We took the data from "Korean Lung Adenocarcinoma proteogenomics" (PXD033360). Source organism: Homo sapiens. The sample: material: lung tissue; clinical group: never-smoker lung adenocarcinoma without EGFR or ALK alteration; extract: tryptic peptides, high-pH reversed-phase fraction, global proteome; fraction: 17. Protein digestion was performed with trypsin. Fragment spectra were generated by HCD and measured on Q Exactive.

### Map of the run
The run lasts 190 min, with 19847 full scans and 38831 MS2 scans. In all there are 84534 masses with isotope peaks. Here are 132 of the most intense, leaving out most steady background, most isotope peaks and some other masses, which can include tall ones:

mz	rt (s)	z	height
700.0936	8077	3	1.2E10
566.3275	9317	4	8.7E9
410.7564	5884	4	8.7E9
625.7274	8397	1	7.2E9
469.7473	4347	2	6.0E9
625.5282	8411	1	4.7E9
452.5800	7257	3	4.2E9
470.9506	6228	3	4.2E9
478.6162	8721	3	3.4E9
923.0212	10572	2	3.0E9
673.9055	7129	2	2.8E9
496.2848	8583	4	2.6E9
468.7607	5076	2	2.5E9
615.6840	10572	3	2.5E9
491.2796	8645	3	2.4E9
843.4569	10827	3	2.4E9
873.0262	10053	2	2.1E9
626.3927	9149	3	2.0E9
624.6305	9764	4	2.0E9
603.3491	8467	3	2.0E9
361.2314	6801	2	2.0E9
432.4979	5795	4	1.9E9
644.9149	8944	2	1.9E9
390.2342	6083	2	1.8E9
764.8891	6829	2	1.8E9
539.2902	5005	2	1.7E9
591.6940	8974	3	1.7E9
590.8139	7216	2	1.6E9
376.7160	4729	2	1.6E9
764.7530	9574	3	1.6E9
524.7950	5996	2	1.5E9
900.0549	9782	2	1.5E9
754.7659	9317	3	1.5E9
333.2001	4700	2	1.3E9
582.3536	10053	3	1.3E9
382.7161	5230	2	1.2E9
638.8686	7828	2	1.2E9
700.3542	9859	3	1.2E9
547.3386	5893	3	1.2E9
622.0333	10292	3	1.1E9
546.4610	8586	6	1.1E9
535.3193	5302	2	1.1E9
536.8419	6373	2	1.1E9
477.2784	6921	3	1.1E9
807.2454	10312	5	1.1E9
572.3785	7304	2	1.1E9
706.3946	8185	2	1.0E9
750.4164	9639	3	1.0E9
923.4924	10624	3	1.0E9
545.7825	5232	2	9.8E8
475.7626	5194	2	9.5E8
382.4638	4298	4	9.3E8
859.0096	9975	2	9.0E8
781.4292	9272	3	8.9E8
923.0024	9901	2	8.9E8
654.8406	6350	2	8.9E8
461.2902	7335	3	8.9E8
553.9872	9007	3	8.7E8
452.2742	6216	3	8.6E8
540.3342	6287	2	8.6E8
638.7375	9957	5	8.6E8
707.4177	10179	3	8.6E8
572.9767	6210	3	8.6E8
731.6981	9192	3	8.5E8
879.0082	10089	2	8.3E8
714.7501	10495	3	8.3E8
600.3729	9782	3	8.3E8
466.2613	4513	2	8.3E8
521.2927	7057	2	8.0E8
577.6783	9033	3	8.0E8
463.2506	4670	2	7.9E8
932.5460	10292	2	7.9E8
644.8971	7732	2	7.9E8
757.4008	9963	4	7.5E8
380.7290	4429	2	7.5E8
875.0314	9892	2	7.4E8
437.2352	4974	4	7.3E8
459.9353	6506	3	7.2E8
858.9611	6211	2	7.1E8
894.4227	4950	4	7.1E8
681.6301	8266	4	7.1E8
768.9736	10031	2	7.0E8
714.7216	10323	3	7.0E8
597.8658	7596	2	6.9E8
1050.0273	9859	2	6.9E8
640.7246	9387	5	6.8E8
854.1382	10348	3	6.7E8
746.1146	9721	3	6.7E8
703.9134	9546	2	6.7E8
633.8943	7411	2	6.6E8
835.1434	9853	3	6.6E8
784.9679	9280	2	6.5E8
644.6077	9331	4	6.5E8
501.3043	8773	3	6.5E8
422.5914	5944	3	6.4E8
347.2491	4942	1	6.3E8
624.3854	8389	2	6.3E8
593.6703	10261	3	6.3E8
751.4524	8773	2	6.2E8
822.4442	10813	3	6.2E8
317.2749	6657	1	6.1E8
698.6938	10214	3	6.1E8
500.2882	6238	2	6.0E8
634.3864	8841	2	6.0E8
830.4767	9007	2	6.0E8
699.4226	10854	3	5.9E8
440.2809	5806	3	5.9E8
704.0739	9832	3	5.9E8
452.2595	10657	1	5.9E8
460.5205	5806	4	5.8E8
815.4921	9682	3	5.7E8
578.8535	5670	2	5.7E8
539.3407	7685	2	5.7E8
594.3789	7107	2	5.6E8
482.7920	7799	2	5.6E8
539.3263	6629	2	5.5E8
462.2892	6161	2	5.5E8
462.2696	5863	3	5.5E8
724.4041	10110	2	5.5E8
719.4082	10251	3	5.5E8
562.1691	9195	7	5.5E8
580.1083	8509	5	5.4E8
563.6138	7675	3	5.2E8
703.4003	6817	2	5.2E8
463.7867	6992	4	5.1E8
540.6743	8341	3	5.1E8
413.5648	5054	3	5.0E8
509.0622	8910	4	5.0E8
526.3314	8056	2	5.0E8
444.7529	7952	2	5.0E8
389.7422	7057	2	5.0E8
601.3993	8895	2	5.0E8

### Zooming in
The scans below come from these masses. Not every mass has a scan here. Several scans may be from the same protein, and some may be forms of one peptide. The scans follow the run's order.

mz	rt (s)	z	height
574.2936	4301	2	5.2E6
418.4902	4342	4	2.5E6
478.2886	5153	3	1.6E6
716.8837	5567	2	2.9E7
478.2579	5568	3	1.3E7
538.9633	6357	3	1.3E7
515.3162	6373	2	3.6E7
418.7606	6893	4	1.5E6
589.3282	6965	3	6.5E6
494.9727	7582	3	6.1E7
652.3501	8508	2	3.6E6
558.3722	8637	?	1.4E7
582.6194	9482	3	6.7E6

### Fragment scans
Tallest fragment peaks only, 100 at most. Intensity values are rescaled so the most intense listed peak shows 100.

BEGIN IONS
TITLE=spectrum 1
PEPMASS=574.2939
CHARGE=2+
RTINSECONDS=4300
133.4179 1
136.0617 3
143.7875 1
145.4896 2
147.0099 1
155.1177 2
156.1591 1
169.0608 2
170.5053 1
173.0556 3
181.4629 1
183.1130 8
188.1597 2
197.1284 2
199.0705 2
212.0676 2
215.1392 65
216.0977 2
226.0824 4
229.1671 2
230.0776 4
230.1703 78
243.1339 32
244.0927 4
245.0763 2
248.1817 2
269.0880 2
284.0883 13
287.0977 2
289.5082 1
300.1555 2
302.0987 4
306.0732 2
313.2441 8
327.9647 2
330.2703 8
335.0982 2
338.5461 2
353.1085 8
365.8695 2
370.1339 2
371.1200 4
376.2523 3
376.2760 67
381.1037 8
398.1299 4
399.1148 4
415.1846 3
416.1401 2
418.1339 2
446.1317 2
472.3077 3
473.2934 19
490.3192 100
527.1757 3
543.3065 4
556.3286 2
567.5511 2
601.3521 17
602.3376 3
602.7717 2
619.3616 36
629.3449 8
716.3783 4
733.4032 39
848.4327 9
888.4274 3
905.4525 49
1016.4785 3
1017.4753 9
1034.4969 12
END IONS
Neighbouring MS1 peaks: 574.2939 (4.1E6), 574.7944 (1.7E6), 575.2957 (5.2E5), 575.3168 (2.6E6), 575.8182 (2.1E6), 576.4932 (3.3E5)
Peptide: IEGDNENK(+229.16) [very strong]
From: RNA-binding protein FXR1 (FXR1, P51114)
Fragment ions: int. GD at 173.0556 | a2 at 215.1392 | int. NE-CO at 216.0977 | int. NE-H2O at 226.0824 | int. DN at 230.0776 | tag ion at 230.1703 | b2 at 243.1339 | int. NE at 244.0927 | int. EGD-H2O at 284.0883 | int. GDN at 287.0977 | b3 at 300.1555 | int. EGD at 302.0987 | y1 at 376.2760 | b4 at 415.1846 | int. EGDN at 416.1401 | y2-H2O at 472.3077 | y2-NH3 at 473.2934 | y2 at 490.3192 | y3-H2O at 601.3521 | y3-NH3 at 602.3376 | y3 at 619.3616 | y4-NH3 at 716.3783 | y4 at 733.4032 | y5 at 848.4327 | y6-NH3 at 888.4274 | y6 at 905.4525 | y7-H2O at 1016.4785 | y7-NH3 at 1017.4753 | y7 at 1034.4969

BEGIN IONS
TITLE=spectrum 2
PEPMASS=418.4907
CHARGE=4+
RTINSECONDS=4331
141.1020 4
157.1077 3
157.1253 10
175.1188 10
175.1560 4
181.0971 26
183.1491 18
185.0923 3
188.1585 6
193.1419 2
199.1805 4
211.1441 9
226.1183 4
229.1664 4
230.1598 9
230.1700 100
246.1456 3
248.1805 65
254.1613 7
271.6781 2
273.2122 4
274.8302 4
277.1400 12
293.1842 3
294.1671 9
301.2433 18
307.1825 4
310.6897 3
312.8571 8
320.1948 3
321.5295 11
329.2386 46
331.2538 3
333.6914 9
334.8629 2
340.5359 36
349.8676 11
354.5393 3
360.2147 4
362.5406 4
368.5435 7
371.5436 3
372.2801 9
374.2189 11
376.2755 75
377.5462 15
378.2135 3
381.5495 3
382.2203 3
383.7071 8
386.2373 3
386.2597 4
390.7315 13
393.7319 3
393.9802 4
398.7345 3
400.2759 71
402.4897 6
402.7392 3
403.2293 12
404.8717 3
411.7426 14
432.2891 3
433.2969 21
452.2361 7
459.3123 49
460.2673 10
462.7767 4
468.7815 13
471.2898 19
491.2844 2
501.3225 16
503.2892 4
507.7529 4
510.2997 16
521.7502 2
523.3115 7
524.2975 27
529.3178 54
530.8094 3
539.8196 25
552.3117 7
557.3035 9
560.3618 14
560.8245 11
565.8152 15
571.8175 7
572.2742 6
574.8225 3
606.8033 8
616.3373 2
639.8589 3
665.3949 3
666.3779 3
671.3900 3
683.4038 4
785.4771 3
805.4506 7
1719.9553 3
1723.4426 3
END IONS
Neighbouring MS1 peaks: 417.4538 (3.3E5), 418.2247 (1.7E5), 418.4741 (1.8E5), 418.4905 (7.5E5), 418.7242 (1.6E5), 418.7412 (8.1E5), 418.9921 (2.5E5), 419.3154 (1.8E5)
Peptide: (+229.16)-VAEHRPQTM(+15.99)K(+229.16) [very strong]
From: Anoctamin-1 (ANO1, Q5XXA6)
Fragment ions: tag ion at 230.1700 | b5+++ at 274.8302 | a1 at 301.2433 | b6+++ at 307.1825 | b1 at 329.2386 | b4++ at 333.6914 | b7+++ at 349.8676 | a2 at 372.2801 | y1 at 376.2755 | y7+++ at 381.5495 | int. RPQ at 382.2203 | b2 at 400.2759 | parent-CH4SO++++ at 402.4897 | b5-H2O++ at 402.7392 | b5-NH3++ at 403.2293 | b5++ at 411.7426 | y2-CH4SO at 459.3123 | b6++ at 460.2673 | y6-CH4SO++ at 471.2898 | a3 at 501.3225 | y6++ at 503.2892 | y2 at 523.3115 | b7++ at 524.2975 | b3 at 529.3178 | y7-CH4SO++ at 539.8196 | y3-CH4SO at 560.3618 | b8-H2O++ at 565.8152 | y7++ at 571.8175 | b8++ at 574.8225 | b4 at 666.3779 | y5-CH4SO at 785.4771 | b5-NH3 at 805.4506

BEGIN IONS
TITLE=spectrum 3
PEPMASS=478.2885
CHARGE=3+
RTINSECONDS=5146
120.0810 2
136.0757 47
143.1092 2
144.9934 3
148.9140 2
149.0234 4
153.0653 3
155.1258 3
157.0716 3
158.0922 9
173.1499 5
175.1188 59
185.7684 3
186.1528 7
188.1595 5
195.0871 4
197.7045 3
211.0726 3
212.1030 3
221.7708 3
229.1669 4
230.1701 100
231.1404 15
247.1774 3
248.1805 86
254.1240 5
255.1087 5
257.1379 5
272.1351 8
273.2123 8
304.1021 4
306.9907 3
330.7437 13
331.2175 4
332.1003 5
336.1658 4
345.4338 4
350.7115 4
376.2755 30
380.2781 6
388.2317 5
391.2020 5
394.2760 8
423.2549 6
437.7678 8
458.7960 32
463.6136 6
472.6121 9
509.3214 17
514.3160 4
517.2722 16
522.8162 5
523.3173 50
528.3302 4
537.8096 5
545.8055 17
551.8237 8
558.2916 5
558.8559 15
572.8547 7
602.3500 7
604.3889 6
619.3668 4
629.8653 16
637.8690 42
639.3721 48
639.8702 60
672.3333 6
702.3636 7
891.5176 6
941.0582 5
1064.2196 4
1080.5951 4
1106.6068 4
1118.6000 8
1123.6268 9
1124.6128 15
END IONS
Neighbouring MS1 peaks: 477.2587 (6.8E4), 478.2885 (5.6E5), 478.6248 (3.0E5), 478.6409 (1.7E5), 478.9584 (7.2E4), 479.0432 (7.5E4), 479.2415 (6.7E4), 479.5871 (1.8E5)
Peptide: (+229.16)-TK(+229.16)VEEVNR [very strong]
From: FYVE and coiled-coil domain-containing protein 1 (FYCO1, Q9BQS8)
Fragment ions: y1-NH3 at 158.0922 | y1 at 175.1188 | tag ion at 230.1701 | y2-NH3 at 272.1351 | b1 at 331.2175 | y3 at 388.2317 | b3++ at 394.2760 | b4++ at 458.7960 | parent-NH3+++ at 472.6121 | b5-H2O++ at 514.3160 | y4 at 517.2722 | b5++ at 523.3173 | y7++ at 551.8237 | b6++ at 572.8547

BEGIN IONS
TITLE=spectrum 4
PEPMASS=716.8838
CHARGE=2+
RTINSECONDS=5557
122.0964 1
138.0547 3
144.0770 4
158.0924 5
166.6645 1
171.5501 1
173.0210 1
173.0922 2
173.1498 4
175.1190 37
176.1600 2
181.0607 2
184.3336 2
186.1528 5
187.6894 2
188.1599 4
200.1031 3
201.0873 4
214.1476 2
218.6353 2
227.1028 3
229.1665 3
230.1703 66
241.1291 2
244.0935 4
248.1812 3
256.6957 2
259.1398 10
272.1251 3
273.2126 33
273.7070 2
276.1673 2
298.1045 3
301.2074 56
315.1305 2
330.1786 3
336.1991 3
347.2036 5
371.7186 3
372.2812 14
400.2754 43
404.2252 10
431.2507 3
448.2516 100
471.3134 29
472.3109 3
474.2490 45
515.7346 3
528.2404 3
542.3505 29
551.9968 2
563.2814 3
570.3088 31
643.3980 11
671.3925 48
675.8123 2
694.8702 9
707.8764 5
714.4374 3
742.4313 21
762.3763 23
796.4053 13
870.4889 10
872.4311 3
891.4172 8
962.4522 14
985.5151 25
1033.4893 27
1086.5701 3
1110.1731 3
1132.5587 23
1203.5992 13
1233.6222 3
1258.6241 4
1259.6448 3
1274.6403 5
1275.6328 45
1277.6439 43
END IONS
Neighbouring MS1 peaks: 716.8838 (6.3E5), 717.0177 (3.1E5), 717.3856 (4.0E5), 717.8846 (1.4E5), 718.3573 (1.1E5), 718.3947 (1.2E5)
Peptide: (+229.16)-AVAAEAQDTATR [very strong]
From: Laminin subunit alpha-5 (LAMA5, O15230)
Fragment ions: y1-NH3 at 158.0924 | int. TA at 173.0922 | y1 at 175.1190 | int. AQ at 200.1031 | int. AE at 201.0873 | tag ion at 230.1703 | int. QD at 244.0935 | y2-NH3 at 259.1398 | int. AAE at 272.1251 | a1 at 273.2126 | y2 at 276.1673 | b1 at 301.2074 | int. AQD at 315.1305 | y3-NH3 at 330.1786 | y3 at 347.2036 | a2 at 372.2812 | b2 at 400.2754 | y4 at 448.2516 | b3 at 471.3134 | b4 at 542.3505 | y5 at 563.2814 | a5 at 643.3980 | b5 at 671.3925 | parent-H2O++ at 707.8764 | a6 at 714.4374 | b6 at 742.4313 | y7 at 762.3763 | b7 at 870.4889 | y8 at 891.4172 | y9 at 962.4522 | b8 at 985.5151 | y10 at 1033.4893 | b9 at 1086.5701 | y11 at 1132.5587

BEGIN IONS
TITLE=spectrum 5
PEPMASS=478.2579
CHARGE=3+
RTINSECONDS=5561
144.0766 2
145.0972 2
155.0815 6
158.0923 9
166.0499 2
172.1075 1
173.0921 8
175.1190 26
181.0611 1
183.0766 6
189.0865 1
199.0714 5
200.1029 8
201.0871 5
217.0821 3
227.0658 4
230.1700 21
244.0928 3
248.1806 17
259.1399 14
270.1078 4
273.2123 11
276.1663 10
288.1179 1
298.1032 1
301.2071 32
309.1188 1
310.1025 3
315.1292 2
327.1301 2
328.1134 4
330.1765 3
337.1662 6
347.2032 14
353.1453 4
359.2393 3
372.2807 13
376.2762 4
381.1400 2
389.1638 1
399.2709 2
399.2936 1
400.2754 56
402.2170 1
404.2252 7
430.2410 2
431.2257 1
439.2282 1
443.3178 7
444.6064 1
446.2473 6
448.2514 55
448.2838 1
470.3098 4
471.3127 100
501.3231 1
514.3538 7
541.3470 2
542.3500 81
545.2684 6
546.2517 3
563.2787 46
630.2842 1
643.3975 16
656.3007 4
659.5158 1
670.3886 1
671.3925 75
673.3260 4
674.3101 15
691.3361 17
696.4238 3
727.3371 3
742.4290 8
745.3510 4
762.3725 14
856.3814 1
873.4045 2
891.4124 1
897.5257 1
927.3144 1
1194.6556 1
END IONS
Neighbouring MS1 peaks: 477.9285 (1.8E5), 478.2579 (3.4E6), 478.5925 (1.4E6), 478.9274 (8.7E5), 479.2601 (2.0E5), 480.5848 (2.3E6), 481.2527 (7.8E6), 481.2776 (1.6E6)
The same neutral mass as scan 4, at another charge and at about the same time. Shared peaks include that scan's b6, y1, y2, y3, y4, y5, y7 and y8.
Peptide: (+229.16)-AVAAEAQDTATR [very strong]
From: Laminin subunit alpha-5 (LAMA5, O15230)
Fragment ions: int. TA-CO at 145.0972 | int. TA-H2O at 155.0815 | y1-NH3 at 158.0923 | int. AQ-CO at 172.1075 | int. TA at 173.0921 | y1 at 175.1190 | int. AE-H2O at 183.0766 | int. DT-CO at 189.0865 | int. DT-H2O at 199.0714 | int. AQ at 200.1029 | int. AE at 201.0871 | int. DT at 217.0821 | tag ion at 230.1700 | int. QD at 244.0928 | y2-NH3 at 259.1399 | int. DTA-H2O at 270.1078 | a1 at 273.2123 | y2 at 276.1663 | int. DTA at 288.1179 | b1 at 301.2071 | int. AQD at 315.1292 | y3-NH3 at 330.1765 | y6-H2O++ at 337.1662 | y3 at 347.2032 | a2 at 372.2807 | int. DTAT at 389.1638 | b2 at 400.2754 | y4-H2O at 430.2410 | y4-NH3 at 431.2257 | a3 at 443.3178 | y4 at 448.2514 | b3 at 471.3127 | a4 at 514.3538 | b4 at 542.3500 | y5-H2O at 545.2684 | y5-NH3 at 546.2517 | y5 at 563.2787 | a5 at 643.3975 | b5 at 671.3925 | y6-H2O at 673.3260 | y6-NH3 at 674.3101 | y6 at 691.3361 | b6 at 742.4290 | y7-NH3 at 745.3510 | y7 at 762.3725 | y8-H2O at 873.4045 | y8 at 891.4124

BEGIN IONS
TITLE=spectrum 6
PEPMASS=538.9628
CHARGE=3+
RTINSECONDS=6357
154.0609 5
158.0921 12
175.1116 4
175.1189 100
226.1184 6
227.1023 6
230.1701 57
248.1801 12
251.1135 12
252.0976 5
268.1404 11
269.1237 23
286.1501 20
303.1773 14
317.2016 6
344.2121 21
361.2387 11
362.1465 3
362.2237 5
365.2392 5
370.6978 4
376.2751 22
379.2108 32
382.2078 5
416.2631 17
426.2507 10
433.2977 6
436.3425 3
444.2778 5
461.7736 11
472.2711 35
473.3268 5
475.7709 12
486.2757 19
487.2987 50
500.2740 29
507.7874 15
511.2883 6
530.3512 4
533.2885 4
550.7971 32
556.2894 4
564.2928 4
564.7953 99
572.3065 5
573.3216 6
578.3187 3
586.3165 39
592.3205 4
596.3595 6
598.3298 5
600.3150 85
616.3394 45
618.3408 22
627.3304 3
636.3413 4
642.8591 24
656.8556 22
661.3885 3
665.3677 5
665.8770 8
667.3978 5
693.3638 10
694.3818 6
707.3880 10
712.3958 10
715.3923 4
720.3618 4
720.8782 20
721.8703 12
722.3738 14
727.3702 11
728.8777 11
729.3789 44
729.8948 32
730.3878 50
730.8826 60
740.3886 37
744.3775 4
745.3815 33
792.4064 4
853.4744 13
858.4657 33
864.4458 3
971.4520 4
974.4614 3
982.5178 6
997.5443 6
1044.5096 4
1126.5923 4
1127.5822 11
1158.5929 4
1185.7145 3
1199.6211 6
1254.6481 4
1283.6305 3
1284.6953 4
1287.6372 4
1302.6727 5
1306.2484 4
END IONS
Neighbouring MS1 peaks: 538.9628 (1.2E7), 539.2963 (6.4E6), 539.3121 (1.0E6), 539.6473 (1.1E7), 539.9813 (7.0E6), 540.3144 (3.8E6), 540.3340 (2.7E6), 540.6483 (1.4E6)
Peptide: (+229.16)-NQERLEEALQR [very strong]
From: Laminin subunit alpha-5 (LAMA5, O15230)
Fragment ions: y1-NH3 at 158.0921 | y1 at 175.1189 | tag ion at 230.1701 | y2-NH3 at 286.1501 | y2 at 303.1773 | b1 at 344.2121 | b4-NH3++ at 370.6978 | b4++ at 379.2108 | y3 at 416.2631 | a2 at 444.2778 | b2 at 472.2711 | y4 at 487.2987 | b6++ at 500.2740 | y8++ at 507.7874 | parent-NH3+++ at 533.2885 | b7++ at 564.7953 | y9++ at 572.3065 | a3 at 573.3216 | y5-H2O at 598.3298 | b8++ at 600.3150 | y5 at 616.3394 | y10-H2O++ at 627.3304 | y10++ at 636.3413 | b9++ at 656.8556 | b10++ at 720.8782 | y6-H2O at 727.3702 | b4-NH3 at 740.3886 | y6 at 745.3815 | b5-NH3 at 853.4744 | y7 at 858.4657 | b6-NH3 at 982.5178 | y8-NH3 at 997.5443 | y9-NH3 at 1126.5923 | b8 at 1199.6211 | y10-NH3 at 1254.6481

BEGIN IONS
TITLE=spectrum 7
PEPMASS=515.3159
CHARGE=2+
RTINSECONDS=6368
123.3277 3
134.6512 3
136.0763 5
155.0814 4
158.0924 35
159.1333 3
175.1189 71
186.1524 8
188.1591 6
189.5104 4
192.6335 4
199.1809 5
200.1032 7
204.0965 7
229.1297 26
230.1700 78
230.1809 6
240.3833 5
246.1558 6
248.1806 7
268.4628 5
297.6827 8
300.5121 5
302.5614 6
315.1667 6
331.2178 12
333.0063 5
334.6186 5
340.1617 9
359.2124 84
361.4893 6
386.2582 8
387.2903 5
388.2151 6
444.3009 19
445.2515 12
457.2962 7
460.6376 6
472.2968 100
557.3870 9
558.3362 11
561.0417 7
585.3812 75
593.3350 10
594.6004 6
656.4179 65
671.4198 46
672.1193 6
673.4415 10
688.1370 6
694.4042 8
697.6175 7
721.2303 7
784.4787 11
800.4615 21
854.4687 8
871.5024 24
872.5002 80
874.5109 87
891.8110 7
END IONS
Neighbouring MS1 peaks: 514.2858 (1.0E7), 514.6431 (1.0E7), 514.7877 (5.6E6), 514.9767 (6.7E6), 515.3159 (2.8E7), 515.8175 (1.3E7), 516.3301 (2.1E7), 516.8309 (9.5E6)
Peptide: (+229.16)-ELIAQAR [very strong]
From: Laminin subunit alpha-5 (LAMA5, O15230)
Fragment ions: y1-NH3 at 158.0924 | y1 at 175.1189 | int. AQ at 200.1032 | y2-NH3 at 229.1297 | tag ion at 230.1700 | y2 at 246.1558 | a1 at 331.2178 | b1 at 359.2124 | a2 at 444.3009 | y4 at 445.2515 | b2 at 472.2968 | a3 at 557.3870 | y5 at 558.3362 | b3 at 585.3812 | b4 at 656.4179 | y6 at 671.4198 | b5 at 784.4787

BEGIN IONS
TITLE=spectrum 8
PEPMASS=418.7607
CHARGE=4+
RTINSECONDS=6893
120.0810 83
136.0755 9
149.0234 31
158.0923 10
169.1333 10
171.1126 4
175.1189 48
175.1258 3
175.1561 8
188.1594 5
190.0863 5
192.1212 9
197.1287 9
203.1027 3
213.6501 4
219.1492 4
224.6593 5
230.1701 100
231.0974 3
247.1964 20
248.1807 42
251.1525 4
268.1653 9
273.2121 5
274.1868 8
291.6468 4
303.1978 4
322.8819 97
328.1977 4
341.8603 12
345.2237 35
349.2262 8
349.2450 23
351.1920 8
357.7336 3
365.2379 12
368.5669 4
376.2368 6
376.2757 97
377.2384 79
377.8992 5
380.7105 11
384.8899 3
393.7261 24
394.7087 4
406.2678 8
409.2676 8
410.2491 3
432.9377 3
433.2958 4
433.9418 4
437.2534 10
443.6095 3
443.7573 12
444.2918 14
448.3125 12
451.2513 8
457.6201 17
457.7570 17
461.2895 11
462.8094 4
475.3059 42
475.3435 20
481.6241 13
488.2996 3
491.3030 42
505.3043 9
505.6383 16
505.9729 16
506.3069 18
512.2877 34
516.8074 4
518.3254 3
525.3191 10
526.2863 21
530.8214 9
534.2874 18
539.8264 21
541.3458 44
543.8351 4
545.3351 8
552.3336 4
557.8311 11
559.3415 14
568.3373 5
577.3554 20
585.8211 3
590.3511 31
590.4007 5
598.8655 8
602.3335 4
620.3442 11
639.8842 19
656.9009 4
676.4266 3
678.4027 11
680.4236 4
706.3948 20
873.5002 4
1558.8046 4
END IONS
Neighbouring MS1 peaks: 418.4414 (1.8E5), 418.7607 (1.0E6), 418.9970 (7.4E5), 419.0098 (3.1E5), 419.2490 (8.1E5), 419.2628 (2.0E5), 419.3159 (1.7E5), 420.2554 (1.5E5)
Peptide: (+229.16)-FVTELRRPVAVR [very strong]
From: Anoctamin-1 (ANO1, Q5XXA6)
Fragment ions: imm(F) at 120.0810 | y1-NH3 at 158.0923 | int. PV-CO at 169.1333 | int. VA at 171.1126 | y1 at 175.1189 | int. PV at 197.1287 | int. TE-CO at 203.1027 | tag ion at 230.1701 | int. TE at 231.0974 | int. PVA at 268.1653 | y2 at 274.1868 | y8+++ at 322.8819 | y3-NH3 at 328.1977 | y3 at 345.2237 | y6++ at 349.2262 | a1 at 349.2450 | b1 at 377.2384 | b7+++ at 377.8992 | b8+++ at 410.2491 | y4 at 444.2918 | a2 at 448.3125 | y8-NH3++ at 475.3059 | b6++ at 488.2996 | y9-NH3++ at 539.8264 | y5 at 541.3458 | b7-NH3++ at 557.8311 | b3-H2O at 559.3415 | b3 at 577.3554 | y10-NH3++ at 590.3511 | y10++ at 598.8655 | y11-NH3++ at 639.8842 | a4 at 678.4027 | y6-NH3 at 680.4236 | b4 at 706.3948

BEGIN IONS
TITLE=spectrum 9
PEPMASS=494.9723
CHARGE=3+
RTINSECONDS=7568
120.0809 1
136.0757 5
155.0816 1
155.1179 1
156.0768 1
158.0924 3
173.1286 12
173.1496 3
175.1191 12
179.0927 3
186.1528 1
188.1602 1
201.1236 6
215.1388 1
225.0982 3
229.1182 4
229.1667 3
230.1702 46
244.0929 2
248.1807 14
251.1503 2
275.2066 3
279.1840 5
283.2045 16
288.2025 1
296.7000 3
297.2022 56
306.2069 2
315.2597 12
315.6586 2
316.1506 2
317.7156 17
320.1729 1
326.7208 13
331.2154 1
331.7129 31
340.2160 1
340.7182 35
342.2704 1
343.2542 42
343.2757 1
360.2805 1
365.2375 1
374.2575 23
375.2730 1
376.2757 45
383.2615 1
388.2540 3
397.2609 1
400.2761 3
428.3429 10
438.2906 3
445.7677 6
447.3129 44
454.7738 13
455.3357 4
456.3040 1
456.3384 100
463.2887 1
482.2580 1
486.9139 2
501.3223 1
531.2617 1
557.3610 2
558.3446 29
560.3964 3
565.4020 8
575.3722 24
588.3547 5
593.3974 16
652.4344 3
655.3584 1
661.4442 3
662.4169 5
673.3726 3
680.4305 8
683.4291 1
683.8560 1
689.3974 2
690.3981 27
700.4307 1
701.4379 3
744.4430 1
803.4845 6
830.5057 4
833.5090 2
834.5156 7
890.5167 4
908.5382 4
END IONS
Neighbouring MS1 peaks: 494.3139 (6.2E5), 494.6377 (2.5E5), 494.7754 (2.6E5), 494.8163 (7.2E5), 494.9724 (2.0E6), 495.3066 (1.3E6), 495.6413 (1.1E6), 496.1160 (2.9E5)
Peptide: (+229.16)-LLHSLDQAK(+229.16) [very strong]
From: Laminin subunit alpha-5 (LAMA5, O15230)
Fragment ions: int. SL-CO at 173.1286 | int. SL at 201.1236 | int. HS at 225.0982 | int. LD at 229.1182 | tag ion at 230.1702 | int. DQ at 244.0929 | int. LH at 251.1503 | b3++ at 297.2022 | a1 at 315.2597 | int. SLD at 316.1506 | b4-H2O++ at 331.7129 | b4++ at 340.7182 | b1 at 343.2542 | y1 at 376.2757 | b5-H2O++ at 388.2540 | b5++ at 397.2609 | a2 at 428.3429 | y2 at 447.3129 | b6++ at 454.7738 | b2 at 456.3384 | y3-H2O at 557.3610 | y3-NH3 at 558.3446 | a3 at 565.4020 | y3 at 575.3722 | b3 at 593.3974 | a4 at 652.4344 | b4-H2O at 662.4169 | y4-NH3 at 673.3726 | b4 at 680.4305 | y4 at 690.3981 | y5 at 803.4845 | y6 at 890.5167 | b6 at 908.5382

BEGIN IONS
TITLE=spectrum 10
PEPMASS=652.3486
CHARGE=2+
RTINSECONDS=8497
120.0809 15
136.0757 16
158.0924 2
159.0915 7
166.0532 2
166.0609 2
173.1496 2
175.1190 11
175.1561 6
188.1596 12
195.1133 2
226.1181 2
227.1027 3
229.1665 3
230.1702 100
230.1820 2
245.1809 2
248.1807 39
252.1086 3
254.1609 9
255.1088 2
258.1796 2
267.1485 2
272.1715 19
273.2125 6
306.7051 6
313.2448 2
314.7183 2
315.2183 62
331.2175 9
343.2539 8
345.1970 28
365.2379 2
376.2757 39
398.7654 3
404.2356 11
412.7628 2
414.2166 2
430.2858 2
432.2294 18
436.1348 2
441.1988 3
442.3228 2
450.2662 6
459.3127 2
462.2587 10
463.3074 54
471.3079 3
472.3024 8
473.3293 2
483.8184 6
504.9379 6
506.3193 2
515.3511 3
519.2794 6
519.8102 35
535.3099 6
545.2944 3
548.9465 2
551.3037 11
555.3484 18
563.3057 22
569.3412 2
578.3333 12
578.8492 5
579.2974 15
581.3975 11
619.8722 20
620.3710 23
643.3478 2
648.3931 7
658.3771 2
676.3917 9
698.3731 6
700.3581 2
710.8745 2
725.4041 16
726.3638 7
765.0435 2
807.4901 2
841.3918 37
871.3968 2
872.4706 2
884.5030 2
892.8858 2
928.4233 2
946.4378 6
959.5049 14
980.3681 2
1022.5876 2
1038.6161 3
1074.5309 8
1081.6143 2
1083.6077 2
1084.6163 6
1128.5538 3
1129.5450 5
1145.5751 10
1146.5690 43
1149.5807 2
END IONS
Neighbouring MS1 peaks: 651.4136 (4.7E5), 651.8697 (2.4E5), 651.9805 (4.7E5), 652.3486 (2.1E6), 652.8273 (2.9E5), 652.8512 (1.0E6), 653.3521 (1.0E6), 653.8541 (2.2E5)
Peptide: (+229.16)-DSFFDSK(+229.16) [very strong]
From: Anoctamin-1 (ANO1, Q5XXA6)
Fragment ions: imm(F) at 120.0809 | tag ion at 230.1702 | b1 at 345.1970 | y1 at 376.2757 | a2 at 404.2356 | b2-H2O at 414.2166 | b2 at 432.2294 | y2 at 463.3074 | a3 at 551.3037 | y3 at 578.3333 | b3 at 579.2974 | parent-H2O++ at 643.3478 | a4 at 698.3731 | y4 at 725.4041 | b4 at 726.3638 | b5 at 841.3918 | y5 at 872.4706 | b6 at 928.4233 | y6 at 959.5049

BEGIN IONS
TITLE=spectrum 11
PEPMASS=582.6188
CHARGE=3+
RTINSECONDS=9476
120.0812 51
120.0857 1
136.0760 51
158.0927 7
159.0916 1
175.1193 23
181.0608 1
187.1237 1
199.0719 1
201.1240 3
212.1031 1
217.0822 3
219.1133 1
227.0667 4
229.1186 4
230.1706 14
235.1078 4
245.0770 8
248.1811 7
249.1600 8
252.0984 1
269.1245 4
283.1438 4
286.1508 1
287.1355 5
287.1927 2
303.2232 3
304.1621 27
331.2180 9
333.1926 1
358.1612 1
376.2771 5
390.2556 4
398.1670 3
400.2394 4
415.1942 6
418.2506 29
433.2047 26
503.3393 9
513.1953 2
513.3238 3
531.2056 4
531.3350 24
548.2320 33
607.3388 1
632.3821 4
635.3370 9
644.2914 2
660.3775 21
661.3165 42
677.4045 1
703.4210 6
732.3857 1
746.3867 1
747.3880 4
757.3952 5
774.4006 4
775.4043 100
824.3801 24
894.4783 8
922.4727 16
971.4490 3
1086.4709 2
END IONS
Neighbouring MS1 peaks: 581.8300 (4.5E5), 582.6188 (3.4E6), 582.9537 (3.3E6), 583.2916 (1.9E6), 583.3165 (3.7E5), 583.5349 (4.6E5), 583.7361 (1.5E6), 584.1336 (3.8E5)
Peptide: (+229.16)-TSLEDFYLDEER [very strong]
From: Pigment epithelium-derived factor (SERPINF1, P36955)
Fragment ions: imm(F) at 120.0812 | imm(Y) at 136.0760 | y1-NH3 at 158.0927 | y1 at 175.1193 | int. SL at 201.1240 | int. ED-CO at 217.0822 | int. ED-H2O at 227.0667 | int. LD at 229.1186 | tag ion at 230.1706 | int. ED at 245.0770 | y2-H2O at 286.1508 | y2-NH3 at 287.1355 | a1 at 303.2232 | y2 at 304.1621 | b1 at 331.2180 | int. LED at 358.1612 | a2 at 390.2556 | b2-H2O at 400.2394 | y3-H2O at 415.1942 | b2 at 418.2506 | y3 at 433.2047 | a3 at 503.3393 | b3-H2O at 513.3238 | y4-NH3 at 531.2056 | b3 at 531.3350 | y4 at 548.2320 | a4 at 632.3821 | y5-NH3 at 644.2914 | b4 at 660.3775 | y5 at 661.3165 | b5-H2O at 757.3952 | b5 at 775.4043 | y6 at 824.3801 | a6 at 894.4783 | b6 at 922.4727 | y7 at 971.4490 | y8 at 1086.4709

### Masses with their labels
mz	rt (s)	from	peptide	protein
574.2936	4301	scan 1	IEGDNENK(+229.16)	FXR1
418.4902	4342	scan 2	(+229.16)-VAEHRPQTM(+15.99)K(+229.16)	ANO1
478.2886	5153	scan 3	(+229.16)-TK(+229.16)VEEVNR	FYCO1
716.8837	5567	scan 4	(+229.16)-AVAAEAQDTATR	LAMA5
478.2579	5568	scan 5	(+229.16)-AVAAEAQDTATR	LAMA5
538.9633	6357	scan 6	(+229.16)-NQERLEEALQR	LAMA5
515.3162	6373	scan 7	(+229.16)-ELIAQAR	LAMA5
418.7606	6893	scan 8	(+229.16)-FVTELRRPVAVR	ANO1
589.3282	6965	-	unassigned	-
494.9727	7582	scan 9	(+229.16)-LLHSLDQAK(+229.16)	LAMA5
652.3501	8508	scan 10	(+229.16)-DSFFDSK(+229.16)	ANO1
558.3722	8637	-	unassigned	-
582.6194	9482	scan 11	(+229.16)-TSLEDFYLDEER	SERPINF1

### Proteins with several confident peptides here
- Scans 2, 8 and 10: 3 peptides of Anoctamin-1 (ANO1, Q5XXA6). These scans cover residues 209-218, 238-244 and 768-779 of its 986 residues.
- Scans 4, 5, 6, 7 and 9: 4 peptides of Laminin subunit alpha-5 (LAMA5, O15230). These scans cover residues 2405-2415, 2443-2451, 2634-2645 and 2721-2727 of its 3695 residues.